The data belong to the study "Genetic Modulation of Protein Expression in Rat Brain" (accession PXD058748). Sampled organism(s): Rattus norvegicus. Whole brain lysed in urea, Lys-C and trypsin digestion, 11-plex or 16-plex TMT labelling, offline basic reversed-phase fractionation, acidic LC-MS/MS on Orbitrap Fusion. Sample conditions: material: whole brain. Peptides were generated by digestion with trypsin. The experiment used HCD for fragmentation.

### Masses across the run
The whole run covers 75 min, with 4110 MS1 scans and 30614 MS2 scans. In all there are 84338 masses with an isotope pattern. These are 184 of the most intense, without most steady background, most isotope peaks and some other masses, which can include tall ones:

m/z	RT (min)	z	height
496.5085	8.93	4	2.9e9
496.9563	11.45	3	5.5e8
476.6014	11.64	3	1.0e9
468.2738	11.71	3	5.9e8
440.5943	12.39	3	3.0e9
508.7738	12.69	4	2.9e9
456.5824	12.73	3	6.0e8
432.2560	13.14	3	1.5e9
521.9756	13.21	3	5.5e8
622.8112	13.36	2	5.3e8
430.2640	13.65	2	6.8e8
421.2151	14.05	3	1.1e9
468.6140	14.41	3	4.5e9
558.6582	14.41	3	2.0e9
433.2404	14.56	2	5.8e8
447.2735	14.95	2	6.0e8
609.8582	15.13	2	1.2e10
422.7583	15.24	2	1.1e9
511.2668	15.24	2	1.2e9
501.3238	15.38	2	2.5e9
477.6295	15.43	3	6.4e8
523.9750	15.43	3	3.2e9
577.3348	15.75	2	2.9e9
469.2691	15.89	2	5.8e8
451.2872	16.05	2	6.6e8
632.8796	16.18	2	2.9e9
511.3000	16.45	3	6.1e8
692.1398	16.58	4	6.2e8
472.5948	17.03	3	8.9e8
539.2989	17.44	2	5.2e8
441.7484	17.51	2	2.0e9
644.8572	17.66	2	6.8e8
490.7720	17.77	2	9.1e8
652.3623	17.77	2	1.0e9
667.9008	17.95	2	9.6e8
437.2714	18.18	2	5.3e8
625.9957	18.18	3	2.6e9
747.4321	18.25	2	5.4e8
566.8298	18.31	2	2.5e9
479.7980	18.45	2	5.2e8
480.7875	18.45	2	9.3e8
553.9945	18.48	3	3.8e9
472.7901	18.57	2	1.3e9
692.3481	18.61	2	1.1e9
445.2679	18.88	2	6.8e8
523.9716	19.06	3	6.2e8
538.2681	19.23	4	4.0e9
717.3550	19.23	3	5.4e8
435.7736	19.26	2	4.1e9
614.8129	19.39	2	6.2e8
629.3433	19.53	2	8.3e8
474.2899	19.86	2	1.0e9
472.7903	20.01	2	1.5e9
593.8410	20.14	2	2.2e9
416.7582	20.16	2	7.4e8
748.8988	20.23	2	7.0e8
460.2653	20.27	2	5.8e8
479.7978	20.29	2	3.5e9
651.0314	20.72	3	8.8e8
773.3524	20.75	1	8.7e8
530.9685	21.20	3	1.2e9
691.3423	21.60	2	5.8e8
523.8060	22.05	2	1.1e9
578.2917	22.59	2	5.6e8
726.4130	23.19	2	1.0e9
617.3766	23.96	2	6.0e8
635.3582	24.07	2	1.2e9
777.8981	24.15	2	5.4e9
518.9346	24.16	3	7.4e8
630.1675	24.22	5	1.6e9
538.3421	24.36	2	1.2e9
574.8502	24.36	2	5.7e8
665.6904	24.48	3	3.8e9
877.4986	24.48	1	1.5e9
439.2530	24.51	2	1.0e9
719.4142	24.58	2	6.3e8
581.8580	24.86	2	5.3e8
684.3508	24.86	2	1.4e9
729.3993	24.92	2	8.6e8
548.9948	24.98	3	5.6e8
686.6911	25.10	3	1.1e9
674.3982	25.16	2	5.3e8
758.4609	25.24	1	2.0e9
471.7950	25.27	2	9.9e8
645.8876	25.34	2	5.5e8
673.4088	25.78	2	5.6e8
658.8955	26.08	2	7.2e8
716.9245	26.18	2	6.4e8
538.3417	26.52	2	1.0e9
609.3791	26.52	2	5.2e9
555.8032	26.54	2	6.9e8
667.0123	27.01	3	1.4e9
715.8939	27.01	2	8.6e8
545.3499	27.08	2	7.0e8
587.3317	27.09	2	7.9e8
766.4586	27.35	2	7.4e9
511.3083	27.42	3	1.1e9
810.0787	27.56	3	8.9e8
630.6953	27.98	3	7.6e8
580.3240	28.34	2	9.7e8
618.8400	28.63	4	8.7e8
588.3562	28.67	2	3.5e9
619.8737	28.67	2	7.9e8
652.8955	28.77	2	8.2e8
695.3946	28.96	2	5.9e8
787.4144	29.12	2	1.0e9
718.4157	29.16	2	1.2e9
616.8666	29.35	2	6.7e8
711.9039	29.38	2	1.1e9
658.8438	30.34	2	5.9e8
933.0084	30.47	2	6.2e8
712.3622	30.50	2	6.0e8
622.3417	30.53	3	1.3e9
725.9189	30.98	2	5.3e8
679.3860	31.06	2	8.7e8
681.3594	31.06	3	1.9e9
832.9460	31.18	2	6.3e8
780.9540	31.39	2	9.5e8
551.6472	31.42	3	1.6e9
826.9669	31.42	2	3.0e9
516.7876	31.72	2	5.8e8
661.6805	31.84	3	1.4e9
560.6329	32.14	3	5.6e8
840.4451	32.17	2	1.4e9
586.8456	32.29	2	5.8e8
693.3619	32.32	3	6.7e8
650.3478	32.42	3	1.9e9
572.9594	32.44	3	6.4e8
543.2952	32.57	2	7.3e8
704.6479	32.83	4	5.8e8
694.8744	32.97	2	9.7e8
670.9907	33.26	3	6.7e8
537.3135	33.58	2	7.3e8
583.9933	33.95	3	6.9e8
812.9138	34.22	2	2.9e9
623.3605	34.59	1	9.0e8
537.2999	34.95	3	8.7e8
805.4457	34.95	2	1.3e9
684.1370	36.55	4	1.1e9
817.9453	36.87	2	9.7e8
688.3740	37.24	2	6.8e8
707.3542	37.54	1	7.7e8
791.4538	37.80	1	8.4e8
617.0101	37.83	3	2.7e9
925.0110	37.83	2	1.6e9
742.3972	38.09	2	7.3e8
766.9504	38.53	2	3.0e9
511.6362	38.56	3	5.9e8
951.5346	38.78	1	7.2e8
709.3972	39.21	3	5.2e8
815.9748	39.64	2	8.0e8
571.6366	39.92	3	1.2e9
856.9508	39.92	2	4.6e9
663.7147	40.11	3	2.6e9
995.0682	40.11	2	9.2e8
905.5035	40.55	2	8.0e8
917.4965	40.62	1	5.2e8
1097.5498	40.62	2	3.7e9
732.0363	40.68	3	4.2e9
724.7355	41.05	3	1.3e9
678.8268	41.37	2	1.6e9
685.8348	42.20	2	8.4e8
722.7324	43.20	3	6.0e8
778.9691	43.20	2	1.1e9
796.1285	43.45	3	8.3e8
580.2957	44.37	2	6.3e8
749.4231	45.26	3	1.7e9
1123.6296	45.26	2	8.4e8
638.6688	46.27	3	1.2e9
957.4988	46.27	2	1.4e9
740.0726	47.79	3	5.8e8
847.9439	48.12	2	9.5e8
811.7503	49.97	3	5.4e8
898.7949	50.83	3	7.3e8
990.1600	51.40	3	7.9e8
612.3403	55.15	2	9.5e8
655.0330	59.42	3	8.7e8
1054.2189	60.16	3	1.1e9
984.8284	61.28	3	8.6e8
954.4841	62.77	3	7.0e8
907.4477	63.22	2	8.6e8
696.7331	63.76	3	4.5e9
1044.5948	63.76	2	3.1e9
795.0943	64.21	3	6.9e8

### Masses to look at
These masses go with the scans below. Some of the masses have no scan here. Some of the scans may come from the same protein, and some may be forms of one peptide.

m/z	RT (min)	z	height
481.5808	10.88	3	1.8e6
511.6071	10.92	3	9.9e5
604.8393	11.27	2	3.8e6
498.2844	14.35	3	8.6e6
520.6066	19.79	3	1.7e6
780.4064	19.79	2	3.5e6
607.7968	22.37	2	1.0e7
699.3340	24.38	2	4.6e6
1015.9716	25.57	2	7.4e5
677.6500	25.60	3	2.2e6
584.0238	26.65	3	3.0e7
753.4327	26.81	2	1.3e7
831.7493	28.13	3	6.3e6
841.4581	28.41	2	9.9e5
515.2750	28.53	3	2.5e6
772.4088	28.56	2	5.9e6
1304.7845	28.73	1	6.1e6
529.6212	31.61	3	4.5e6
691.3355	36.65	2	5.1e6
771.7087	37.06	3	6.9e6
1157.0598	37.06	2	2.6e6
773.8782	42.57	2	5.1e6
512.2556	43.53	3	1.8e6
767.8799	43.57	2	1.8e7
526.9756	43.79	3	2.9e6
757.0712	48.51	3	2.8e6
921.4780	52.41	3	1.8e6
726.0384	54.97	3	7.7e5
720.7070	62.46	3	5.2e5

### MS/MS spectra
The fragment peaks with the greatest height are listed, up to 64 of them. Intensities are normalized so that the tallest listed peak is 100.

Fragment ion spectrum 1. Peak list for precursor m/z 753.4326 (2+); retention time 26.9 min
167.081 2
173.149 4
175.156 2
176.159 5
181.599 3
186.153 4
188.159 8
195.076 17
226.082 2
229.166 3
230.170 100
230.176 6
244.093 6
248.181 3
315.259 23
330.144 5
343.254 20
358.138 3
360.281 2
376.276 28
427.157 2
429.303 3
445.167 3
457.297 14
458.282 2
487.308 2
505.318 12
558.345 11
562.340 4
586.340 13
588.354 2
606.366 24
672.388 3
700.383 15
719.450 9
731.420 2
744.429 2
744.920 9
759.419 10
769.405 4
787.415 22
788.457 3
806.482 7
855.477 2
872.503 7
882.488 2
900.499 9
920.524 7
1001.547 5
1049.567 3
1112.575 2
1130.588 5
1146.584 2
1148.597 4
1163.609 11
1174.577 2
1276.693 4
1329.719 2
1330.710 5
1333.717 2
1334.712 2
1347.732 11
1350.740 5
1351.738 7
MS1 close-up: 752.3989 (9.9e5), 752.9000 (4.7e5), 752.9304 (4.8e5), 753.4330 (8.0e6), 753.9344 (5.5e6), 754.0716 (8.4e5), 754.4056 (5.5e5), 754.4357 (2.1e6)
Potential peptides:
1. [TMT6plex]-INENSITEK[TMT6plex] (confidence 99%)
Protein: Sodium channel protein type 1 subunit alpha (Scn1a, P04774)
Peak identities: 376.276 -> y1+, 505.318 -> y2+, 606.366 -> y3+, 719.450 -> y4+, 806.482 -> y5+, 920.524 -> y6+, 1049.567 -> y7+, 1163.609 -> y8+, 343.254 -> b1+, 457.297 -> b2+, 586.340 -> b3+, 700.383 -> b4+, 787.415 -> b5+, 900.499 -> b6+, 1001.547 -> b7+, 1130.588 -> b8+, 487.308 -> y2-H2O+, 588.354 -> y3-H2O+, 1146.584 -> y8-NH3+, 769.405 -> b5-H2O+, 882.488 -> b6-H2O+, 1112.575 -> b8-H2O+, 315.259 -> a1+, 429.303 -> a2+, 558.345 -> a3+, 672.388 -> a4+, 759.419 -> a5+, 872.503 -> a6+, 744.429 -> parent-H2O++, 744.920 -> parent-NH3++, 226.082 -> NE-H2O internal, 244.093 -> NE internal, 358.138 -> NEN internal, 445.167 -> NENS internal, 230.170 -> tag ion

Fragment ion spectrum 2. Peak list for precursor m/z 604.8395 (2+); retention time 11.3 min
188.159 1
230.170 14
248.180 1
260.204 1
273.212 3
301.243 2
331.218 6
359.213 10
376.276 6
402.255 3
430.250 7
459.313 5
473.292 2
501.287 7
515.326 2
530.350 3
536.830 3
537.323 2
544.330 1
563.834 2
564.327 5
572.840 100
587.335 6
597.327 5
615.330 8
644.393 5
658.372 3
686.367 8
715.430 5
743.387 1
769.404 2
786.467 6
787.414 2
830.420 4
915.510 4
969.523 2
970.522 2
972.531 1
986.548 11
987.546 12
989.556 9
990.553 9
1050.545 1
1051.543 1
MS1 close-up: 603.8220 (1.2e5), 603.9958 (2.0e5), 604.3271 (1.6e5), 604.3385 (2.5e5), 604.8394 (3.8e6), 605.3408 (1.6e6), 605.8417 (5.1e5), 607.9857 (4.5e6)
Potential peptides:
1. [TMT6plex]-EAANAM[Oxidation]K[TMT6plex] (confidence 99%)
Protein: Long-chain-fatty-acid--CoA ligase 4 (Acsl4, O35547)
Peak identities: 376.276 -> y1+, 359.213 -> b1+, 430.250 -> b2+, 501.287 -> b3+, 615.330 -> b4+, 686.367 -> b5+, 459.313 -> y2-CH4SO+, 530.350 -> y3-CH4SO+, 644.393 -> y4-CH4SO+, 715.430 -> y5-CH4SO+, 786.467 -> y6-CH4SO+, 769.404 -> b6-CH4SO+, 331.218 -> a1+, 402.255 -> a2+, 473.292 -> a3+, 587.335 -> a4+, 658.372 -> a5+, 572.840 -> parent-CH4SO++, 230.170 -> tag ion

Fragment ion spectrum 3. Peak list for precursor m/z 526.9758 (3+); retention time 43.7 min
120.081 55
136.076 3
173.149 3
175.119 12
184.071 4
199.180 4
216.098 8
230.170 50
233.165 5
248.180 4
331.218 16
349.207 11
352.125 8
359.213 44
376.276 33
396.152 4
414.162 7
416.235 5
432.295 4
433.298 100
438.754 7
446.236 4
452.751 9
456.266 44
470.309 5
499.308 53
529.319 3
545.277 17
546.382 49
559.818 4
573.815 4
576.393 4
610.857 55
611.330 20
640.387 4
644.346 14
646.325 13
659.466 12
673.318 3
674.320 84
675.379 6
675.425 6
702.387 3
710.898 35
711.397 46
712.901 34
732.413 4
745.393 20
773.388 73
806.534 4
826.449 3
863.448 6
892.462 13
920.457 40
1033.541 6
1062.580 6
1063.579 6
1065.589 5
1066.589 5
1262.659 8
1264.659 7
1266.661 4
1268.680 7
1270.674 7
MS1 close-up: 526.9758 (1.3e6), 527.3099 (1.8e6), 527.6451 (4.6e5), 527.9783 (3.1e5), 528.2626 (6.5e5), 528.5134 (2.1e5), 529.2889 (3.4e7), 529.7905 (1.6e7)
Potential peptides:
1. [TMT6plex]-GEEEVFLIGK[TMT6plex] (confidence 98%)
Protein: Nuclear factor of activated T-cells 5 (Nfat5, D3ZGB1)
Peak identities: 376.276 -> y1+, 433.298 -> y2+, 546.382 -> y3+, 659.466 -> y4+, 806.534 -> y5+, 416.235 -> b2+, 545.277 -> b3+, 674.320 -> b4+, 773.388 -> b5+, 920.457 -> b6+, 1033.541 -> b7+, 646.325 -> a4+, 745.393 -> a5+, 892.462 -> a6+, 120.081 -> imm(F), 230.170 -> tag ion

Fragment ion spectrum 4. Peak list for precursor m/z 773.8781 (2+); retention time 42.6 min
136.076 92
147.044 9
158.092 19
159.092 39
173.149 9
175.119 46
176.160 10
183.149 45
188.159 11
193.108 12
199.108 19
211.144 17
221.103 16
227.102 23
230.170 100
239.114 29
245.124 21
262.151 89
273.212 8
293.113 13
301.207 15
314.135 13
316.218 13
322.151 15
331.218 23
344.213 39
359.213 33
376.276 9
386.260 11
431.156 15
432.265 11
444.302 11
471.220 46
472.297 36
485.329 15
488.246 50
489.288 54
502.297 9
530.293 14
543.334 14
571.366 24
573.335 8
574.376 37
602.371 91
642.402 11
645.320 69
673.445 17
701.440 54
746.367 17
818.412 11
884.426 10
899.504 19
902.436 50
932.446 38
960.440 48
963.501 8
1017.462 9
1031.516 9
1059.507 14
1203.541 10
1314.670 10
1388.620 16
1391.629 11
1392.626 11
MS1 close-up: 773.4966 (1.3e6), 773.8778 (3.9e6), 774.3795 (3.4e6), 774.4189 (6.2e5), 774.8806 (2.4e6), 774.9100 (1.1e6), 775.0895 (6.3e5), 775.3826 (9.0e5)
Potential peptides:
1. [TMT6plex]-NWDEWVPESR (confidence 99%)
Protein: Mortality factor 4-like protein 1 (Morf4l1, Q6AYU1)
Peak identities: 175.119 -> y1+, 262.151 -> y2+, 488.246 -> y4+, 902.436 -> y7+, 1017.462 -> y8+, 1203.541 -> y9+, 344.213 -> b1+, 530.293 -> b2+, 645.320 -> b3+, 960.440 -> b5+, 1059.507 -> b6+, 158.092 -> y1-NH3+, 245.124 -> y2-NH3+, 471.220 -> y4-NH3+, 884.426 -> y7-H2O+, 316.218 -> a1+, 502.297 -> a2+, 932.446 -> a5+, 1031.516 -> a6+, 314.135 -> PES internal, 431.156 -> WDE internal, 159.092 -> imm(W), 230.170 -> tag ion

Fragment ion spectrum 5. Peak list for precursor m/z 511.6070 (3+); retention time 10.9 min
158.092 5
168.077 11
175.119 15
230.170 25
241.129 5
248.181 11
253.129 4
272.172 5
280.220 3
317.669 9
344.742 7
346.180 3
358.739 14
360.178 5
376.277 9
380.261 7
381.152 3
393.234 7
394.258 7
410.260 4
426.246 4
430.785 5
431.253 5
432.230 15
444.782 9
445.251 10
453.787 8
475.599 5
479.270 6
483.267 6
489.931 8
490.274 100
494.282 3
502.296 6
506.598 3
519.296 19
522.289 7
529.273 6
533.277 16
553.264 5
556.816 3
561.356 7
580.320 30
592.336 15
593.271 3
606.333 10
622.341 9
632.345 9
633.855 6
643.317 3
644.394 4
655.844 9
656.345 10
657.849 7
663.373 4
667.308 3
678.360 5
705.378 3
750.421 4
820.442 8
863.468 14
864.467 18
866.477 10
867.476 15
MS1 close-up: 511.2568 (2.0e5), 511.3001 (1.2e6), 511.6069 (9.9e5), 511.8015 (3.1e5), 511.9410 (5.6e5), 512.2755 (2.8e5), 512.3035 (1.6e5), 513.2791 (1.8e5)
Potential peptides:
1. [TMT6plex]-SDTVTRPGPAM[Oxidation]R (confidence 90%)
Protein: Threonine aldolase 1 (Tha1, M0R6H1)
Peak identities: 175.119 -> y1+, 432.230 -> b2+, 533.277 -> b3+, 632.345 -> b4+, 445.251 -> b6++, 522.289 -> b8++, 606.333 -> b10++, 158.092 -> y1-NH3+, 426.246 -> y4-CH4SO+, 483.267 -> y5-CH4SO+, 580.320 -> y6-CH4SO+, 490.274 -> parent-CH4SO+++, 230.170 -> tag ion

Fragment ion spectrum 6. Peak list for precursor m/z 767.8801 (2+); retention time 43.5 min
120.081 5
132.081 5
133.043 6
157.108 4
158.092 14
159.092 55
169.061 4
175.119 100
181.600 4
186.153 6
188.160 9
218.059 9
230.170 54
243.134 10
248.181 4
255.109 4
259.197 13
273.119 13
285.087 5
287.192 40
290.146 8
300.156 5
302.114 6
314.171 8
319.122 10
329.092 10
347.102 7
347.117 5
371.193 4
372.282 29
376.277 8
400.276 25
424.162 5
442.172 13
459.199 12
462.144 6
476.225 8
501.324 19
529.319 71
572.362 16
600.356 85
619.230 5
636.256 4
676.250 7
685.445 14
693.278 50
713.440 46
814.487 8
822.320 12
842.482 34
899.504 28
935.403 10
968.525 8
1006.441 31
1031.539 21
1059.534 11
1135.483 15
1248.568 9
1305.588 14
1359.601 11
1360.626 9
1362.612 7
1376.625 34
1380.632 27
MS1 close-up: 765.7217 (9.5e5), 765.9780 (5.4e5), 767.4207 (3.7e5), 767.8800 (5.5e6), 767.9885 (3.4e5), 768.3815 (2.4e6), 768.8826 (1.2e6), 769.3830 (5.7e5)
Potential peptides:
1. [TMT6plex]-GLEALEGC[Carbamidomethyl]WDR (confidence 99%)
Protein: Transmembrane protein 121B (Tmem121b, M0R697)
Peak identities: 175.119 -> y1+, 290.146 -> y2+, 476.225 -> y3+, 636.256 -> y4+, 693.278 -> y5+, 822.320 -> y6+, 935.403 -> y7+, 1006.441 -> y8+, 1135.483 -> y9+, 1248.568 -> y10+, 287.192 -> b1+, 400.276 -> b2+, 529.319 -> b3+, 600.356 -> b4+, 713.440 -> b5+, 842.482 -> b6+, 899.504 -> b7+, 1059.534 -> b8+, 157.108 -> y1-H2O+, 158.092 -> y1-NH3+, 273.119 -> y2-NH3+, 459.199 -> y3-NH3+, 619.230 -> y4-NH3+, 676.250 -> y5-NH3+, 259.197 -> a1+, 372.282 -> a2+, 501.324 -> a3+, 572.362 -> a4+, 685.445 -> a5+, 814.487 -> a6+, 1031.539 -> a8+, 218.059 -> GC[Carbamidomethyl] internal, 243.134 -> LE internal, 300.156 -> LEG internal, 302.114 -> WD internal, 314.171 -> LEA internal, 319.122 -> C[Carbamidomethyl]W-CO internal, 329.092 -> EGC[Carbamidomethyl]-H2O internal, 347.102 -> EGC[Carbamidomethyl] internal, 347.117 -> C[Carbamidomethyl]W internal, 371.193 -> ALEG internal, 462.144 -> C[Carbamidomethyl]WD internal, 133.043 -> imm(C(cam)), 159.092 -> imm(W), 230.170 -> tag ion

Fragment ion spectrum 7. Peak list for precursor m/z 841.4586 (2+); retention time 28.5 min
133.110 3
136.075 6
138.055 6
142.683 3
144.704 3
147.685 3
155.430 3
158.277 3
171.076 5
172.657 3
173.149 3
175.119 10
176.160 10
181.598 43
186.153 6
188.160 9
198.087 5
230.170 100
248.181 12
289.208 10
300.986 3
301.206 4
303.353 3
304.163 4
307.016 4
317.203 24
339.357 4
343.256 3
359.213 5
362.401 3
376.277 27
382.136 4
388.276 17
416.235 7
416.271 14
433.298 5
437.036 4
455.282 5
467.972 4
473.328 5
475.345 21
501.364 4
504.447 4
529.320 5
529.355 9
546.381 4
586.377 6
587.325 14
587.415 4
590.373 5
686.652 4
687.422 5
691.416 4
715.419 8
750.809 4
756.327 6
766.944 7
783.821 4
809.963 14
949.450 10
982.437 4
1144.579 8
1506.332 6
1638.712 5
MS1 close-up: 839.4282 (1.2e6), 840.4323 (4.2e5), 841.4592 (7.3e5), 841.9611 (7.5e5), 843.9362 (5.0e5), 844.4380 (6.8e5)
Potential peptides:
1. [TMT6plex]-SVLGEM[Oxidation]ETDVK[TMT6plex] (confidence 99%)
Protein: Cullin-7 (Cul7, D3ZEF4)
Peak identities: 376.277 -> y1+, 475.345 -> y2+, 590.373 -> y3+, 691.416 -> y4+, 317.203 -> b1+, 416.271 -> b2+, 529.355 -> b3+, 586.377 -> b4+, 715.419 -> b5+, 289.208 -> a1+, 388.276 -> a2+, 501.364 -> a3+, 687.422 -> a5+, 230.170 -> tag ion

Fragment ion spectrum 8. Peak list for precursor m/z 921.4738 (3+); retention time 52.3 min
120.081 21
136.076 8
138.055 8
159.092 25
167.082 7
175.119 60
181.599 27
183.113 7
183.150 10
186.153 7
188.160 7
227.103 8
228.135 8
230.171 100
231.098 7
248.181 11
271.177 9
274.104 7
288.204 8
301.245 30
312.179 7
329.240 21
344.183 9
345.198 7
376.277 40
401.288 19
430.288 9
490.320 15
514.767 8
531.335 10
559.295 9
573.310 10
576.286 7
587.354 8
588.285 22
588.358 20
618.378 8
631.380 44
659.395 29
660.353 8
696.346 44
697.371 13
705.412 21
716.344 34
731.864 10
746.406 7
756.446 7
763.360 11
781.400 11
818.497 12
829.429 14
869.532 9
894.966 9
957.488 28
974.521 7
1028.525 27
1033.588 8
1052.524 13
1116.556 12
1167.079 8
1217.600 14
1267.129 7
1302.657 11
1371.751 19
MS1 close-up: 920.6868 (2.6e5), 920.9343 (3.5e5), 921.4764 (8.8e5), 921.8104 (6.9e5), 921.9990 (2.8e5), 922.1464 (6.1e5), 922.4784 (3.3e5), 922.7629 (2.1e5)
Potential peptides:
1. [TMT6plex]-DQDQLQAWESEGLSQISQNK[TMT6plex] (confidence 99%)
Protein: UDP-N-acetylglucosamine pyrophosphorylase 1 (Uap1, D3ZF39)
Peak identities: 376.277 -> y1+, 490.320 -> y2+, 618.378 -> y3+, 705.412 -> y4+, 818.497 -> y5+, 1033.588 -> y7+, 345.198 -> b1+, 588.285 -> b3+, 716.344 -> b4+, 829.429 -> b5+, 957.488 -> b6+, 1028.525 -> b7+, 274.104 -> SEG internal, 159.092 -> imm(W), 230.171 -> tag ion

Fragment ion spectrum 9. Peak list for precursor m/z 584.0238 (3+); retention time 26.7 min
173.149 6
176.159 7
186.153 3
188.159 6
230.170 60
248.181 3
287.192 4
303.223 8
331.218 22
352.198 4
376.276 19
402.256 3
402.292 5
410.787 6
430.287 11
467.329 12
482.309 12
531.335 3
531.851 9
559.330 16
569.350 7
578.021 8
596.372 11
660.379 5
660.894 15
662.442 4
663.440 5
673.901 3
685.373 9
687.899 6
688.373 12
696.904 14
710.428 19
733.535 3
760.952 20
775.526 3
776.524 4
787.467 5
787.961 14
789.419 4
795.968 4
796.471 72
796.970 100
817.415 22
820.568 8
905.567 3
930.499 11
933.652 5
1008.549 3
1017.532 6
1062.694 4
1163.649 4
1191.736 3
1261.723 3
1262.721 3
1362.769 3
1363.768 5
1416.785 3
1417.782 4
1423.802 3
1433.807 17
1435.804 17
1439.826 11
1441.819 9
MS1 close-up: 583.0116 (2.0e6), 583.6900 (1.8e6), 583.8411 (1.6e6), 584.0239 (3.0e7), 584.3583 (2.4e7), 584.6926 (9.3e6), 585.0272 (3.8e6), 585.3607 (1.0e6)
Potential peptides:
1. [TMT6plex]-TVEEELSK[TMT6plex]K[TMT6plex] (confidence 99%)
Protein: Protein phosphatase inhibitor 2 (Ppp1r2, P50411)
Peak identities: 376.276 -> y1+, 733.535 -> y2+, 820.568 -> y3+, 410.787 -> y3++, 933.652 -> y4+, 467.329 -> y4++, 1062.694 -> y5+, 531.851 -> y5++, 1191.736 -> y6+, 596.372 -> y6++, 660.894 -> y7++, 710.428 -> y8++, 331.218 -> b1+, 430.287 -> b2+, 559.330 -> b3+, 688.373 -> b4+, 817.415 -> b5+, 930.499 -> b6+, 1017.532 -> b7+, 687.899 -> b8++, 303.223 -> a1+, 402.292 -> a2+, 531.335 -> a3+, 660.379 -> a4+, 789.419 -> a5+, 578.021 -> parent-H2O+++, 230.170 -> tag ion

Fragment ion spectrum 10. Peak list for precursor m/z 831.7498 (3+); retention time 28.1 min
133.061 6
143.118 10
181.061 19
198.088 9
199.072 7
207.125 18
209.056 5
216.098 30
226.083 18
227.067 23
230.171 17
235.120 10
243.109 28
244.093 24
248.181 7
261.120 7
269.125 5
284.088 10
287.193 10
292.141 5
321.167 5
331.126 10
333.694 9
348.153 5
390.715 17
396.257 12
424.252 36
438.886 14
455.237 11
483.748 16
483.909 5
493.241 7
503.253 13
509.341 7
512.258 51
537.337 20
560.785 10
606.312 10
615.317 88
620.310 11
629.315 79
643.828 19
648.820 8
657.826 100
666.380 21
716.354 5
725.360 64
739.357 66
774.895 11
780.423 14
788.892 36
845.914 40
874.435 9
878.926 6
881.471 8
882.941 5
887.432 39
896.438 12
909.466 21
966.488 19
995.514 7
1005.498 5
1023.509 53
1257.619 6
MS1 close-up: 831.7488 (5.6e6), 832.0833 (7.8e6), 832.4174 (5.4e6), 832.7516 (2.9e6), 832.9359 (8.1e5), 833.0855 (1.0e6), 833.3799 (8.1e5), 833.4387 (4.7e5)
Potential peptides:
1. [TMT6plex]-GHLENEGGPHGYVNTLAVASQN (confidence 99%)
Protein: Transmembrane protein 121B (Tmem121b, M0R697)
Peak identities: 133.061 -> y1+, 261.120 -> y2+, 348.153 -> y3+, 287.193 -> b1+, 424.252 -> b2+, 537.337 -> b3+, 666.380 -> b4+, 333.694 -> b4++, 780.423 -> b5+, 390.715 -> b5++, 909.466 -> b6+, 455.237 -> b6++, 966.488 -> b7+, 483.748 -> b7++, 1023.509 -> b8+, 512.258 -> b8++, 560.785 -> b9++, 1257.619 -> b10+, 629.315 -> b10++, 657.826 -> b11++, 739.357 -> b12++, 788.892 -> b13++, 845.914 -> b14++, 896.438 -> b15++, 243.109 -> y2-H2O+, 244.093 -> y2-NH3+, 331.126 -> y3-NH3+, 1005.498 -> b8-H2O+, 503.253 -> b8-H2O++, 620.310 -> b10-H2O++, 648.820 -> b11-H2O++, 887.432 -> b15-H2O++, 396.257 -> a2+, 509.341 -> a3+, 881.471 -> a6+, 995.514 -> a8+, 198.088 -> NT-H2O internal, 207.125 -> PH-CO internal, 216.098 -> NT internal, 235.120 -> PH internal, 292.141 -> GPH internal, 230.171 -> tag ion

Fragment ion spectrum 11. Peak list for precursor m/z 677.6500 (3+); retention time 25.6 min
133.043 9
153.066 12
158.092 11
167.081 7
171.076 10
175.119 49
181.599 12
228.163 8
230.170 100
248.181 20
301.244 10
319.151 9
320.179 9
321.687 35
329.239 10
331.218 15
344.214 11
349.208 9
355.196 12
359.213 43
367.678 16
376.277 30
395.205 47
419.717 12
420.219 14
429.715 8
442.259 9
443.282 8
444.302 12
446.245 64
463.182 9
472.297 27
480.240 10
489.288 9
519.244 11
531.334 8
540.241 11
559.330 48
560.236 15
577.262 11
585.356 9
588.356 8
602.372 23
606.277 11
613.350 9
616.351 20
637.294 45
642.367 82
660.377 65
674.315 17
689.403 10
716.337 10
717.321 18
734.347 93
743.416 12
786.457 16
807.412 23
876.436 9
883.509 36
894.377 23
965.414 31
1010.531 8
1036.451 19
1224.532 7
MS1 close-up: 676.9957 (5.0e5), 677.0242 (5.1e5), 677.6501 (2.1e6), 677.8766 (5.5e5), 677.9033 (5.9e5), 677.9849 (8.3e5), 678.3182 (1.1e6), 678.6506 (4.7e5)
Potential peptides:
1. [TMT6plex]-TDLTM[Oxidation]STAAC[Carbamidomethyl]PPSYDR (confidence 99%)
Protein: Sodium channel protein type 1 subunit alpha (Scn1a, P04774)
Peak identities: 175.119 -> y1+, 540.241 -> y4+, 637.294 -> y5+, 319.151 -> y5++, 734.347 -> y6+, 367.678 -> y6++, 894.377 -> y7+, 965.414 -> y8+, 1036.451 -> y9+, 1224.532 -> y11+, 331.218 -> b1+, 446.245 -> b2+, 559.330 -> b3+, 660.377 -> b4+, 807.412 -> b5+, 158.092 -> y1-NH3+, 716.337 -> y6-H2O+, 717.321 -> y6-NH3+, 642.367 -> b4-H2O+, 743.416 -> b5-CH4SO+, 876.436 -> b6-H2O+, 531.334 -> a3+, 463.182 -> PSYD internal, 560.236 -> PPSYD internal, 133.043 -> imm(C(cam)), 230.170 -> tag ion

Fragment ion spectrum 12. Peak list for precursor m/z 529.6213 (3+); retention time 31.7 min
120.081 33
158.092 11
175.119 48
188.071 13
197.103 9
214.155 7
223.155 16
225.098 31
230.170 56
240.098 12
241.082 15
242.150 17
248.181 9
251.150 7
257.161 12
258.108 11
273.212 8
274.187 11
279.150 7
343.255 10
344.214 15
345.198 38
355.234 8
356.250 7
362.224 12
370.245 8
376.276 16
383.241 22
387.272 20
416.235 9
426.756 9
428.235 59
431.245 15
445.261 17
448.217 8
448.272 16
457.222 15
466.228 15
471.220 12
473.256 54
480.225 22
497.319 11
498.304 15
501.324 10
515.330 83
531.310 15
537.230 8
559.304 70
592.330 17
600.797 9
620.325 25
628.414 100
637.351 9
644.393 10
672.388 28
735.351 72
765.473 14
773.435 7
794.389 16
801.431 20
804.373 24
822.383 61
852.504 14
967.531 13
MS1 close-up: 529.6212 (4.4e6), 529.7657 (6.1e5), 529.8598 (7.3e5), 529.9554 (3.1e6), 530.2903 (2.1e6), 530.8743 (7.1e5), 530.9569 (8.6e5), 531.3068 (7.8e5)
Potential peptides:
1. [TMT6plex]-DAGFDSEIFK[TMT6plex] (confidence 99%)
Protein: Myomesin-3 (Myom3, D4A228)
Peak identities: 376.276 -> y1+, 765.473 -> y4+, 383.241 -> y4++, 852.504 -> y5+, 426.756 -> y5++, 967.531 -> y6+, 345.198 -> b1+, 416.235 -> b2+, 473.256 -> b3+, 620.325 -> b4+, 735.351 -> b5+, 822.383 -> b6+, 804.373 -> b6-H2O+, 445.261 -> a3+, 592.330 -> a4+, 794.389 -> a6+, 120.081 -> imm(F), 230.170 -> tag ion

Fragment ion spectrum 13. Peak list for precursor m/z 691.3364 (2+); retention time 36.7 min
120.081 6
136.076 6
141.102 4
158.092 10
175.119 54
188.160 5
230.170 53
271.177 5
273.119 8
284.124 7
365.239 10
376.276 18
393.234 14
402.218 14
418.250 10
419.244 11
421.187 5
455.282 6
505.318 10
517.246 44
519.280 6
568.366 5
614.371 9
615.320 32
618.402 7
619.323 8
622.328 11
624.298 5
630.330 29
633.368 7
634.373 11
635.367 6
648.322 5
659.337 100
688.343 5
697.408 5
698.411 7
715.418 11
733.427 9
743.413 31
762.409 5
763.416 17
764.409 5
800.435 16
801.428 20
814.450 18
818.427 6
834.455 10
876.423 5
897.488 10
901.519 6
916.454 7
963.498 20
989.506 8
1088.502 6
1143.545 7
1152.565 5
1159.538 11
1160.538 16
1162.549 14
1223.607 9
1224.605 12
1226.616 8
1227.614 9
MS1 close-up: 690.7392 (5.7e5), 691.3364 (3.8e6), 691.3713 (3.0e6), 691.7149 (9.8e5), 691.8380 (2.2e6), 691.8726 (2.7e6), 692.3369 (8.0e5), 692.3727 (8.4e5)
Potential peptides:
1. [TMT6plex]-GDDLLAM[Oxidation]MDR (confidence 90%)
2. [TMT6plex]-GDDLLAMM[Oxidation]DR (confidence 10%)
These differ only in where the modification sits.
Protein: Protein OSCP1 (Oscp1, Q4QQS3)
Peak identities (best match): 175.119 -> y1+, 421.187 -> y3+, 402.218 -> b2+, 517.246 -> b3+, 630.330 -> b4+, 743.413 -> b5+, 814.450 -> b6+, 158.092 -> y1-NH3+, 273.119 -> y2-NH3+, 688.343 -> y6-CH4SO+, 801.428 -> y7-CH4SO+, 916.454 -> y8-CH4SO+, 897.488 -> b7-CH4SO+, 715.418 -> a5+, 659.337 -> parent-CH4SO++, 230.170 -> tag ion
Probable second peptide in the scan: [TMT6plex]-TSPVEGLSGNPADLEK[TMT6plex], charge 3, m/z 691.38; its peaks: 376.276 -> y1+, 418.250 -> b2+, 505.318 -> y2+, 614.371 -> b4+, 618.402 -> y3+, 733.427 -> y4+, 800.435 -> b6+, 901.519 -> y6+

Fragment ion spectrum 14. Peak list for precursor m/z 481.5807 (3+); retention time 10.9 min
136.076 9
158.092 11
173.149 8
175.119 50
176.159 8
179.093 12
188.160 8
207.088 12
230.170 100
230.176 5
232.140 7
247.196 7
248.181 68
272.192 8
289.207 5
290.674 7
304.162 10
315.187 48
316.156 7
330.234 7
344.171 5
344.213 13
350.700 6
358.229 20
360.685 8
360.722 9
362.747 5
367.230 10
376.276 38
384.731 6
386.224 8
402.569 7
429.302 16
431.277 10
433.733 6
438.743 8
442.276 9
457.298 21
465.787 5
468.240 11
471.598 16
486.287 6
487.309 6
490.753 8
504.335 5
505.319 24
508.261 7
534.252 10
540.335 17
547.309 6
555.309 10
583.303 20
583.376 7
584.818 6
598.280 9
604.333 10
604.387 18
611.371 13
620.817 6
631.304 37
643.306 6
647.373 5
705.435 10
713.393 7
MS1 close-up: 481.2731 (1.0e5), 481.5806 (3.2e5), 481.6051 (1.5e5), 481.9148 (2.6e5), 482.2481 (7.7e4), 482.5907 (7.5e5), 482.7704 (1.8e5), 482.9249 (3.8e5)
Potential peptides:
1. [TMT6plex]-NIM[Oxidation]AHPTEER (confidence 99%)
Protein: A-kinase anchor protein SPHKAP (Sphkap, P0C6C0)
Peak identities: 175.119 -> y1+, 304.162 -> y2+, 534.252 -> y4+, 631.304 -> y5+, 316.156 -> y5++, 344.213 -> b1+, 457.298 -> b2+, 604.333 -> b3+, 158.092 -> y1-NH3+, 540.335 -> b3-CH4SO+, 611.371 -> b4-CH4SO+, 429.302 -> a2+, 230.170 -> tag ion

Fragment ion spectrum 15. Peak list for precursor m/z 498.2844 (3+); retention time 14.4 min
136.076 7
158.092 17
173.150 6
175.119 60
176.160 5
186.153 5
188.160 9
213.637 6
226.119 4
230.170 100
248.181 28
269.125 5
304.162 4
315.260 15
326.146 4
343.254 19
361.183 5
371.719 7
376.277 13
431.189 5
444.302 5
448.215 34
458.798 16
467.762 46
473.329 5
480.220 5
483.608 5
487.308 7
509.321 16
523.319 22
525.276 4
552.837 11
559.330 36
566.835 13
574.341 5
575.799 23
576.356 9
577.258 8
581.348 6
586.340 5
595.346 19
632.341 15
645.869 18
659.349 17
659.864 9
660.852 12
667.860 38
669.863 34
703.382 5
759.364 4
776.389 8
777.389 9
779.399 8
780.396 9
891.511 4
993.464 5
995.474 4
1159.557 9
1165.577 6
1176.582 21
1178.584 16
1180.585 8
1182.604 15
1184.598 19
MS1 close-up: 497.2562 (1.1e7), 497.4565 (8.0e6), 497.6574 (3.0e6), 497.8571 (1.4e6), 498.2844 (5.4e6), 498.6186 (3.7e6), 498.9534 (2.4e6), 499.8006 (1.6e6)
Potential peptides:
1. [TMT6plex]-ITDK[TMT6plex]ESGER (confidence 99%)
Protein: Regulation of nuclear pre-mRNA domain-containing protein 1A (RGD1307374_predicted, A6J2K6)
Peak identities: 175.119 -> y1+, 304.162 -> y2+, 361.183 -> y3+, 448.215 -> y4+, 577.258 -> y5+, 467.762 -> y6++, 525.276 -> y7++, 575.799 -> y8++, 343.254 -> b1+, 444.302 -> b2+, 559.330 -> b3+, 458.798 -> b4++, 523.319 -> b5++, 566.835 -> b6++, 595.346 -> b7++, 659.864 -> b8++, 158.092 -> y1-NH3+, 431.189 -> y4-NH3+, 586.340 -> b7-H2O++, 315.260 -> a1+, 574.341 -> TDK[TMT6plex] internal, 703.382 -> TDK[TMT6plex]E internal, 230.170 -> tag ion

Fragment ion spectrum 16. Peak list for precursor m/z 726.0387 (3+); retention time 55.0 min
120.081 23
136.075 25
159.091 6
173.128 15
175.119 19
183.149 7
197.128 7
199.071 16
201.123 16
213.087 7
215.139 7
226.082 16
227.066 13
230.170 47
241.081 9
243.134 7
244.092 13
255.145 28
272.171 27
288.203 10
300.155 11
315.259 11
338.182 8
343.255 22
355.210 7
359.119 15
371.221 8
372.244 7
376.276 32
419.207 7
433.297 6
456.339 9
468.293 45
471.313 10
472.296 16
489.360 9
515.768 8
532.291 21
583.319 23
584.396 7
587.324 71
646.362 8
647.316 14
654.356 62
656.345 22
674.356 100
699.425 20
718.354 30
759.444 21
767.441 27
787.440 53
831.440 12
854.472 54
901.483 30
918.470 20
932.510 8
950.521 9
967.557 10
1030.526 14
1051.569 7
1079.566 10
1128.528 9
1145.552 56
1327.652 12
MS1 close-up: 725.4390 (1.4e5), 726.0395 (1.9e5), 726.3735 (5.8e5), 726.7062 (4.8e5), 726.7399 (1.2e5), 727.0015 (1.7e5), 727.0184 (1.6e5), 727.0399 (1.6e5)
Potential peptides:
1. [TMT6plex]-IEDSINEDLSLADLM[Oxidation]PR (confidence 99%)
Protein: Exosome RNA helicase MTR4 (Mtrex, A0A8I5ZXU0)
Peak identities: 175.119 -> y1+, 272.171 -> y2+, 419.207 -> y3+, 532.291 -> y4+, 647.316 -> y5+, 718.354 -> y6+, 831.440 -> y7+, 918.470 -> y8+, 343.255 -> b1+, 472.296 -> b2+, 587.324 -> b3+, 674.356 -> b4+, 787.440 -> b5+, 901.483 -> b6+, 1030.526 -> b7+, 1145.552 -> b8+, 255.145 -> y2-NH3+, 355.210 -> y3-CH4SO+, 468.293 -> y4-CH4SO+, 583.319 -> y5-CH4SO+, 654.356 -> y6-CH4SO+, 767.441 -> y7-CH4SO+, 854.472 -> y8-CH4SO+, 967.557 -> y9-CH4SO+, 656.345 -> b4-H2O+, 1128.528 -> b8-NH3+, 1327.652 -> b10-H2O+, 315.259 -> a1+, 646.362 -> a4+, 759.444 -> a5+, 173.128 -> SI-CO internal, 201.123 -> SI internal, 226.082 -> NE-H2O internal, 244.092 -> NE internal, 300.155 -> LAD internal, 359.119 -> NED internal, 230.170 -> tag ion

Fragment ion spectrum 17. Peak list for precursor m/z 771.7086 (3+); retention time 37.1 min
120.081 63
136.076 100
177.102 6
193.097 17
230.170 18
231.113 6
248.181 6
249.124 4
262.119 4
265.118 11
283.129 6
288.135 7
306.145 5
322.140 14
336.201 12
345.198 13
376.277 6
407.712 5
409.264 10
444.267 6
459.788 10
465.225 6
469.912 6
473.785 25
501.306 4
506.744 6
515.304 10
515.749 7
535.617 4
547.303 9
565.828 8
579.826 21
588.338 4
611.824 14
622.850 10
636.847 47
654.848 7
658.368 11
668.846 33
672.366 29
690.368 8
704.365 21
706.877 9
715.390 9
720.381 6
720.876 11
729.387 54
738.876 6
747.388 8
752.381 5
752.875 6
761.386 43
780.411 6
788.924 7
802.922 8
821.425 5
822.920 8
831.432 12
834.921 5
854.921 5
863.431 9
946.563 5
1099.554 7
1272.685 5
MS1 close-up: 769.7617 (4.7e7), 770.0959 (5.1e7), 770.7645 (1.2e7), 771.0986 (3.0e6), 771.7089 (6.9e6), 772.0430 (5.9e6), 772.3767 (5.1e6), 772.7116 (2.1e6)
Potential peptides:
1. [TMT6plex]-TK[TMT6plex]EEM[Oxidation]ENANFGFTGYT (confidence 99%)
Protein: NADH dehydrogenase [ubiquinone] 1 alpha subcomplex subunit 13 (rCG_38845, A6KAA4)
Peak identities: 283.129 -> y2+, 409.264 -> b3++, 946.563 -> b4+, 473.785 -> b4++, 547.303 -> b5++, 611.824 -> b6++, 668.846 -> b7++, 704.365 -> b8++, 761.386 -> b9++, 834.921 -> b10++, 863.431 -> b11++, 265.118 -> y2-H2O+, 322.140 -> y3-H2O+, 1272.685 -> b7-CH4SO+, 752.381 -> b9-H2O++, 752.875 -> b9-NH3++, 854.921 -> b11-NH3++, 231.113 -> FT-H2O internal, 249.124 -> FT internal, 262.119 -> NF internal, 288.135 -> GFT-H2O internal, 306.145 -> GFT internal, 120.081 -> imm(F), 136.076 -> imm(Y), 230.170 -> tag ion

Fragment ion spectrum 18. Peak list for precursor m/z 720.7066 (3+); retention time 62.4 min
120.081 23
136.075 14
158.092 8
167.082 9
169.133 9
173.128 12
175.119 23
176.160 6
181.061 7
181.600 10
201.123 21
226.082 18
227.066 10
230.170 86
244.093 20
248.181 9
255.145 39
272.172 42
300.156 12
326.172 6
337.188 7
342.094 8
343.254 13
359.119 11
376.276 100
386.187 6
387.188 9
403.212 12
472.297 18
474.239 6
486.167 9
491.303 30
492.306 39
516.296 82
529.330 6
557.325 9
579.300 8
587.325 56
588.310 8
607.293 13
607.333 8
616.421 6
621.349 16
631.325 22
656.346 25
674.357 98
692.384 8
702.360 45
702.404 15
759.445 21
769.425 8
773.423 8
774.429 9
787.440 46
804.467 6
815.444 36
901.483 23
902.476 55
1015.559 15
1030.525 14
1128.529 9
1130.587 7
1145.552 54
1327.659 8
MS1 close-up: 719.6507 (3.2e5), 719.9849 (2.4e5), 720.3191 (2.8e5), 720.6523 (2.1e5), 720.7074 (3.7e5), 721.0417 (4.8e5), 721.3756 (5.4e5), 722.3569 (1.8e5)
Relative to scan 16, this peptide measures about 16.00 Da lighter. Shared peaks include scan 16's b3+, b4+, b5+, b6+, b7+, b8+, y1+ and y2+. Shifted by that mass: that scan's y3+ to 403.212, y4+ to 516.296, y5+ to 631.325, y6+ to 702.360, y7+ to 815.444.
Potential peptides:
1. [TMT6plex]-IEDSINEDLSLADLMPR (confidence 99%)
Protein: Exosome RNA helicase MTR4 (Mtrex, A0A8I5ZXU0)
Peak identities: 175.119 -> y1+, 272.172 -> y2+, 403.212 -> y3+, 516.296 -> y4+, 631.325 -> y5+, 702.360 -> y6+, 815.444 -> y7+, 902.476 -> y8+, 1015.559 -> y9+, 1130.587 -> y10+, 343.254 -> b1+, 472.297 -> b2+, 587.325 -> b3+, 674.357 -> b4+, 787.440 -> b5+, 901.483 -> b6+, 1030.525 -> b7+, 1145.552 -> b8+, 158.092 -> y1-NH3+, 255.145 -> y2-NH3+, 386.187 -> y3-NH3+, 656.346 -> b4-H2O+, 769.425 -> b5-H2O+, 1128.529 -> b8-NH3+, 1327.659 -> b10-H2O+, 759.445 -> a5+, 173.128 -> SI-CO internal, 201.123 -> SI internal, 226.082 -> NE-H2O internal, 244.093 -> NE internal, 300.156 -> LAD internal, 359.119 -> NED internal, 387.188 -> SLAD internal, 230.170 -> tag ion

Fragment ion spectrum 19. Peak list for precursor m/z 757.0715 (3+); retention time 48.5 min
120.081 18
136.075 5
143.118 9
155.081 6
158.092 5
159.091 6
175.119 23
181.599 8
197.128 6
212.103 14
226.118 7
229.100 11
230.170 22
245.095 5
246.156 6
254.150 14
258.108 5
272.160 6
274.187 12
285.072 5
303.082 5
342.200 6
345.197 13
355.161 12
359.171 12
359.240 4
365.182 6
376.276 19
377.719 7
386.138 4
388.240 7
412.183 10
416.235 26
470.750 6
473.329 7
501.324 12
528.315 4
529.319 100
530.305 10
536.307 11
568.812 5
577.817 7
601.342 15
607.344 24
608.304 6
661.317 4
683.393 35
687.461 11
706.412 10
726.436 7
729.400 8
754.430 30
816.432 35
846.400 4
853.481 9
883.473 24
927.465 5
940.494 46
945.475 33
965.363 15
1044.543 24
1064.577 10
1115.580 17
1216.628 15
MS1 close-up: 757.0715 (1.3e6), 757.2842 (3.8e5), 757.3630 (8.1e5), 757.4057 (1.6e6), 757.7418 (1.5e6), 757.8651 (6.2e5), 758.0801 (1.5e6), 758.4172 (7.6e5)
Potential peptides:
1. [TMT6plex]-DALPGAEGLTAVESQAGNLAR (confidence 99%)
Protein: ATP-binding cassette sub-family A member 2 (Abca2, Q9ESR9)
Peak identities: 175.119 -> y1+, 246.156 -> y2+, 359.240 -> y3+, 530.305 -> y5+, 601.342 -> y6+, 729.400 -> y7+, 816.432 -> y8+, 945.475 -> y9+, 1044.543 -> y10+, 1115.580 -> y11+, 1216.628 -> y12+, 345.197 -> b1+, 416.235 -> b2+, 529.319 -> b3+, 683.393 -> b5+, 754.430 -> b6+, 883.473 -> b7+, 940.494 -> b8+, 158.092 -> y1-NH3+, 927.465 -> y9-H2O+, 388.240 -> a2+, 501.324 -> a3+, 726.436 -> a6+, 155.081 -> PG internal, 226.118 -> PGA internal, 254.150 -> GLT-H2O internal, 258.108 -> GAE internal, 272.160 -> GLT internal, 355.161 -> PGAE internal, 412.183 -> PGAEG internal, 230.170 -> tag ion

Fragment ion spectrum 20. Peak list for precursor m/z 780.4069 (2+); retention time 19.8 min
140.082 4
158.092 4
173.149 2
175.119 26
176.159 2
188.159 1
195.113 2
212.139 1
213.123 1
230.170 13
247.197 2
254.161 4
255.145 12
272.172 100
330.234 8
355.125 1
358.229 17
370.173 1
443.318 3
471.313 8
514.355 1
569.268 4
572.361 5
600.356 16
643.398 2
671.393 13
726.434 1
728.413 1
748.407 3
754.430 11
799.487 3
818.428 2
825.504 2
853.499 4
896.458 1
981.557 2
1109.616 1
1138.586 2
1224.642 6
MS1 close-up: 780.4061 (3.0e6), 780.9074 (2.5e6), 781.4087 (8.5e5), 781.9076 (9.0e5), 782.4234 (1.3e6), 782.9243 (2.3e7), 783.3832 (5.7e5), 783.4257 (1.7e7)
Potential peptides:
1. [TMT6plex]-QLEAM[Oxidation]VQQDPR (confidence 99%)
Protein: Trafficking protein particle complex subunit 12 (Trappc12, D3ZE49)
Peak identities: 175.119 -> y1+, 272.172 -> y2+, 358.229 -> b1+, 471.313 -> b2+, 600.356 -> b3+, 671.393 -> b4+, 818.428 -> b5+, 158.092 -> y1-NH3+, 254.161 -> y2-H2O+, 255.145 -> y2-NH3+, 370.173 -> y3-NH3+, 896.458 -> y8-CH4SO+, 1138.586 -> y10-CH4SO+, 754.430 -> b5-CH4SO+, 853.499 -> b6-CH4SO+, 981.557 -> b7-CH4SO+, 1109.616 -> b8-CH4SO+, 1224.642 -> b9-CH4SO+, 330.234 -> a1+, 443.318 -> a2+, 572.361 -> a3+, 643.398 -> a4+, 748.407 -> parent-CH4SO++, 230.170 -> tag ion

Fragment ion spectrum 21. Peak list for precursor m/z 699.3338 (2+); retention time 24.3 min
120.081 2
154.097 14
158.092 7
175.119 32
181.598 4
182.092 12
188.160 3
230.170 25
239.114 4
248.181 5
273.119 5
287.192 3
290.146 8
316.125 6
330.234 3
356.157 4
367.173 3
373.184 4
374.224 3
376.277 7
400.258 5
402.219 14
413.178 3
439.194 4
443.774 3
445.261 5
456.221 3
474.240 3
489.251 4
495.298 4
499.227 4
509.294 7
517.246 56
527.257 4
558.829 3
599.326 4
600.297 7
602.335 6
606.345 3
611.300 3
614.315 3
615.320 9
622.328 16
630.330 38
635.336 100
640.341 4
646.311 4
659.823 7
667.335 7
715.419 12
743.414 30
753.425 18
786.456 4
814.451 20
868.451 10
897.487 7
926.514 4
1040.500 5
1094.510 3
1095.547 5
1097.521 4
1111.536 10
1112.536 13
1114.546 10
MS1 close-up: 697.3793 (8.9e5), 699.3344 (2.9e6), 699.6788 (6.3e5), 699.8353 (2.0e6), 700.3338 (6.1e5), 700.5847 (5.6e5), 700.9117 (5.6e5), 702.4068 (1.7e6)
Relative to scan 13, this peptide measures about 15.99 Da heavier. The peaks in common include scan 13's b2+, b3+, b4+, b5+, b6+ and y1+.
Potential peptides:
1. [TMT6plex]-GDDLLAM[Oxidation]M[Oxidation]DR (confidence 99%)
Protein: Protein OSCP1 (Oscp1, Q4QQS3)
Peak identities: 175.119 -> y1+, 290.146 -> y2+, 287.192 -> b1+, 402.219 -> b2+, 517.246 -> b3+, 630.330 -> b4+, 743.414 -> b5+, 814.451 -> b6+, 158.092 -> y1-NH3+, 273.119 -> y2-NH3+, 373.184 -> y3-CH4SO+, 897.487 -> b7-CH4SO+, 374.224 -> a2+, 489.251 -> a3+, 602.335 -> a4+, 715.419 -> a5+, 786.456 -> a6+, 667.335 -> parent-CH4SO++, 230.170 -> tag ion

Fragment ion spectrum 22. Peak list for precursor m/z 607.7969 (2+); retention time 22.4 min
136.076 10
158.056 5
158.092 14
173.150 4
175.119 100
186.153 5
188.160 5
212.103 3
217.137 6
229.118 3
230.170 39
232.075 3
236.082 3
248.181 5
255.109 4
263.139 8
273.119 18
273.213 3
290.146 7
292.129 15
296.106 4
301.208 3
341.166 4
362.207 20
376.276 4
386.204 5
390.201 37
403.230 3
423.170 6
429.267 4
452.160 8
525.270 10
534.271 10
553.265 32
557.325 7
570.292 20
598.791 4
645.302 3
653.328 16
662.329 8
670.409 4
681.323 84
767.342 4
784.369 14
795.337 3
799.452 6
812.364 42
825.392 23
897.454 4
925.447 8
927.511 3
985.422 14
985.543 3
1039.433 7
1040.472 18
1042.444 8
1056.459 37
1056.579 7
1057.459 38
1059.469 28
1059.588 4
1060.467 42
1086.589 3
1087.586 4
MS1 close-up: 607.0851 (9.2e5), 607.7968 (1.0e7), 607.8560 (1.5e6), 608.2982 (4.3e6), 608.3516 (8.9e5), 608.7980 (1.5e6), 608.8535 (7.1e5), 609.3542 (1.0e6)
Potential peptides:
1. [TMT6plex]-C[Carbamidomethyl]YQMIDR (confidence 99%)
Protein: Protein prune homolog 2 (Prune2, Q5BJR4)
Peak identities: 175.119 -> y1+, 290.146 -> y2+, 403.230 -> y3+, 534.271 -> y4+, 662.329 -> y5+, 825.392 -> y6+, 390.201 -> b1+, 553.265 -> b2+, 681.323 -> b3+, 812.364 -> b4+, 925.447 -> b5+, 1040.472 -> b6+, 158.092 -> y1-NH3+, 273.119 -> y2-NH3+, 386.204 -> y3-NH3+, 645.302 -> y5-NH3+, 795.337 -> b4-NH3+, 362.207 -> a1+, 525.270 -> a2+, 653.328 -> a3+, 784.369 -> a4+, 897.454 -> a5+, 598.791 -> parent-H2O++, 229.118 -> ID internal, 292.129 -> YQ internal, 423.170 -> YQM internal, 136.076 -> imm(Y), 230.170 -> tag ion

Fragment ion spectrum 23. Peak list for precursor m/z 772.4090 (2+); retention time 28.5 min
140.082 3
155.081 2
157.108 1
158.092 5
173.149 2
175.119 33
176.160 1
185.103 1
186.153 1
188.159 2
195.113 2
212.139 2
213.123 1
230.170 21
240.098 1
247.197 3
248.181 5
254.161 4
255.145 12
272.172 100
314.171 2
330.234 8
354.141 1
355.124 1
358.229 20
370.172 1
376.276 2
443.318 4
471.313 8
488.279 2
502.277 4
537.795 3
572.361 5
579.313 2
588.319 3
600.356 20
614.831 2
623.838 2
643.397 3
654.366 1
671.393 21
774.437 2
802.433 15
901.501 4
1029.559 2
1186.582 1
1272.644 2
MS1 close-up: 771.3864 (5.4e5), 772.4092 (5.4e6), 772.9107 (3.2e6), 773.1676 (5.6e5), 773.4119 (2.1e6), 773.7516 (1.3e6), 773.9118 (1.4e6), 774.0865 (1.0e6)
Against scan 20, this peptide measures about 16.00 Da lighter. Shared peaks include that scan's b1+, b2+, b3+, b4+, y1+ and y2+. Moved by the same mass: scan 20's b5+ to 802.433.
Potential peptides:
1. [TMT6plex]-QLEAMVQQDPR (confidence 99%)
Protein: Trafficking protein particle complex subunit 12 (Trappc12, D3ZE49)
Peak identities: 175.119 -> y1+, 272.172 -> y2+, 1186.582 -> y10+, 358.229 -> b1+, 471.313 -> b2+, 600.356 -> b3+, 671.393 -> b4+, 802.433 -> b5+, 901.501 -> b6+, 1029.559 -> b7+, 1272.644 -> b9+, 157.108 -> y1-H2O+, 158.092 -> y1-NH3+, 254.161 -> y2-H2O+, 255.145 -> y2-NH3+, 370.172 -> y3-NH3+, 654.366 -> b4-NH3+, 330.234 -> a1+, 443.318 -> a2+, 572.361 -> a3+, 643.397 -> a4+, 774.437 -> a5+, 314.171 -> LEA internal, 230.170 -> tag ion

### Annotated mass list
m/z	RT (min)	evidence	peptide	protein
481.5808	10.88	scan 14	[TMT6plex]-NIM[Oxidation]AHPTEER	Sphkap
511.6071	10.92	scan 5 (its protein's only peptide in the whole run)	[TMT6plex]-SDTVTRPGPAM[Oxidation]R	Tha1 (rests on one peptide)
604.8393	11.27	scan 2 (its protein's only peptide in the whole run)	[TMT6plex]-EAANAM[Oxidation]K[TMT6plex]	Acsl4 (rests on one peptide)
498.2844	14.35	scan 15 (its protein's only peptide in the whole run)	[TMT6plex]-ITDK[TMT6plex]ESGER	Regulation of nuclear pre-mRNA domain-containing protein 1A (A6J2K6) (rests on one peptide)
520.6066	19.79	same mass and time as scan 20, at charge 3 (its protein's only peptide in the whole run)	[TMT6plex]-QLEAM[Oxidation]VQQDPR	Trappc12 (rests on one peptide)
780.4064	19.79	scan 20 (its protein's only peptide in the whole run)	[TMT6plex]-QLEAM[Oxidation]VQQDPR	Trappc12 (rests on one peptide)
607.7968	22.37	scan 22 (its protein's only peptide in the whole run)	[TMT6plex]-C[Carbamidomethyl]YQMIDR	Prune2 (rests on one peptide)
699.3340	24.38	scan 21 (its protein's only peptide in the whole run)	[TMT6plex]-GDDLLAM[Oxidation]M[Oxidation]DR	Oscp1 (rests on one peptide)
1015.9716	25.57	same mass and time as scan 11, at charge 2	[TMT6plex]-TDLTM[Oxidation]STAAC[Carbamidomethyl]PPSYDR	Scn1a
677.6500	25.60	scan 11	[TMT6plex]-TDLTM[Oxidation]STAAC[Carbamidomethyl]PPSYDR	Scn1a
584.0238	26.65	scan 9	[TMT6plex]-TVEEELSK[TMT6plex]K[TMT6plex]	Ppp1r2
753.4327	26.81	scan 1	[TMT6plex]-INENSITEK[TMT6plex]	Scn1a
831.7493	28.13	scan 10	[TMT6plex]-GHLENEGGPHGYVNTLAVASQN	Tmem121b
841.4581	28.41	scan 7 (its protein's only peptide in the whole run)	[TMT6plex]-SVLGEM[Oxidation]ETDVK[TMT6plex]	Cul7 (rests on one peptide)
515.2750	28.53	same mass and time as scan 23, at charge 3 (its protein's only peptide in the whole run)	[TMT6plex]-QLEAMVQQDPR	Trappc12 (rests on one peptide)
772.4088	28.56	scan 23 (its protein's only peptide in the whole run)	[TMT6plex]-QLEAMVQQDPR	Trappc12 (rests on one peptide)
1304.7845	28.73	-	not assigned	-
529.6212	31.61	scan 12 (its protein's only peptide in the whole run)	[TMT6plex]-DAGFDSEIFK[TMT6plex]	Myom3 (rests on one peptide)
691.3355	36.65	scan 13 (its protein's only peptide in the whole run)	[TMT6plex]-GDDLLAM[Oxidation]MDR (site uncertain)	Oscp1 (rests on one peptide)
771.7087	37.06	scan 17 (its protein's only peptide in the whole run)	[TMT6plex]-TK[TMT6plex]EEM[Oxidation]ENANFGFTGYT	NADH dehydrogenase [ubiquinone] 1 alpha subcomplex subunit 13 (A6KAA4) (rests on one peptide)
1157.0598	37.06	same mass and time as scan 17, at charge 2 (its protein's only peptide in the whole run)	[TMT6plex]-TK[TMT6plex]EEM[Oxidation]ENANFGFTGYT	NADH dehydrogenase [ubiquinone] 1 alpha subcomplex subunit 13 (A6KAA4) (rests on one peptide)
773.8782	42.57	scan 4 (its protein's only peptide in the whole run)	[TMT6plex]-NWDEWVPESR	Morf4l1 (rests on one peptide)
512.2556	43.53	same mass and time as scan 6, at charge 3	[TMT6plex]-GLEALEGC[Carbamidomethyl]WDR	Tmem121b
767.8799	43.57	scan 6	[TMT6plex]-GLEALEGC[Carbamidomethyl]WDR	Tmem121b
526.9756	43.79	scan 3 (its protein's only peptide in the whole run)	[TMT6plex]-GEEEVFLIGK[TMT6plex]	Nfat5 (rests on one peptide)
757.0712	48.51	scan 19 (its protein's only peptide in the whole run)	[TMT6plex]-DALPGAEGLTAVESQAGNLAR	Abca2 (rests on one peptide)
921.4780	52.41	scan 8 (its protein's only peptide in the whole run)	[TMT6plex]-DQDQLQAWESEGLSQISQNK[TMT6plex]	Uap1 (rests on one peptide)
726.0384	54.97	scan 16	[TMT6plex]-IEDSINEDLSLADLM[Oxidation]PR	Mtrex
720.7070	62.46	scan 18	[TMT6plex]-IEDSINEDLSLADLMPR	Mtrex

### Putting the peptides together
- Scans 1 and 11: 2 peptides of Sodium channel protein type 1 subunit alpha (Scn1a, P04774). These scans cover residues 1964-1988 of its 2009 residues.
- Scans 6 and 10: 2 peptides of Transmembrane protein 121B (Tmem121b, M0R697). These scans cover residues 689-699 and 734-755 of its 755 residues.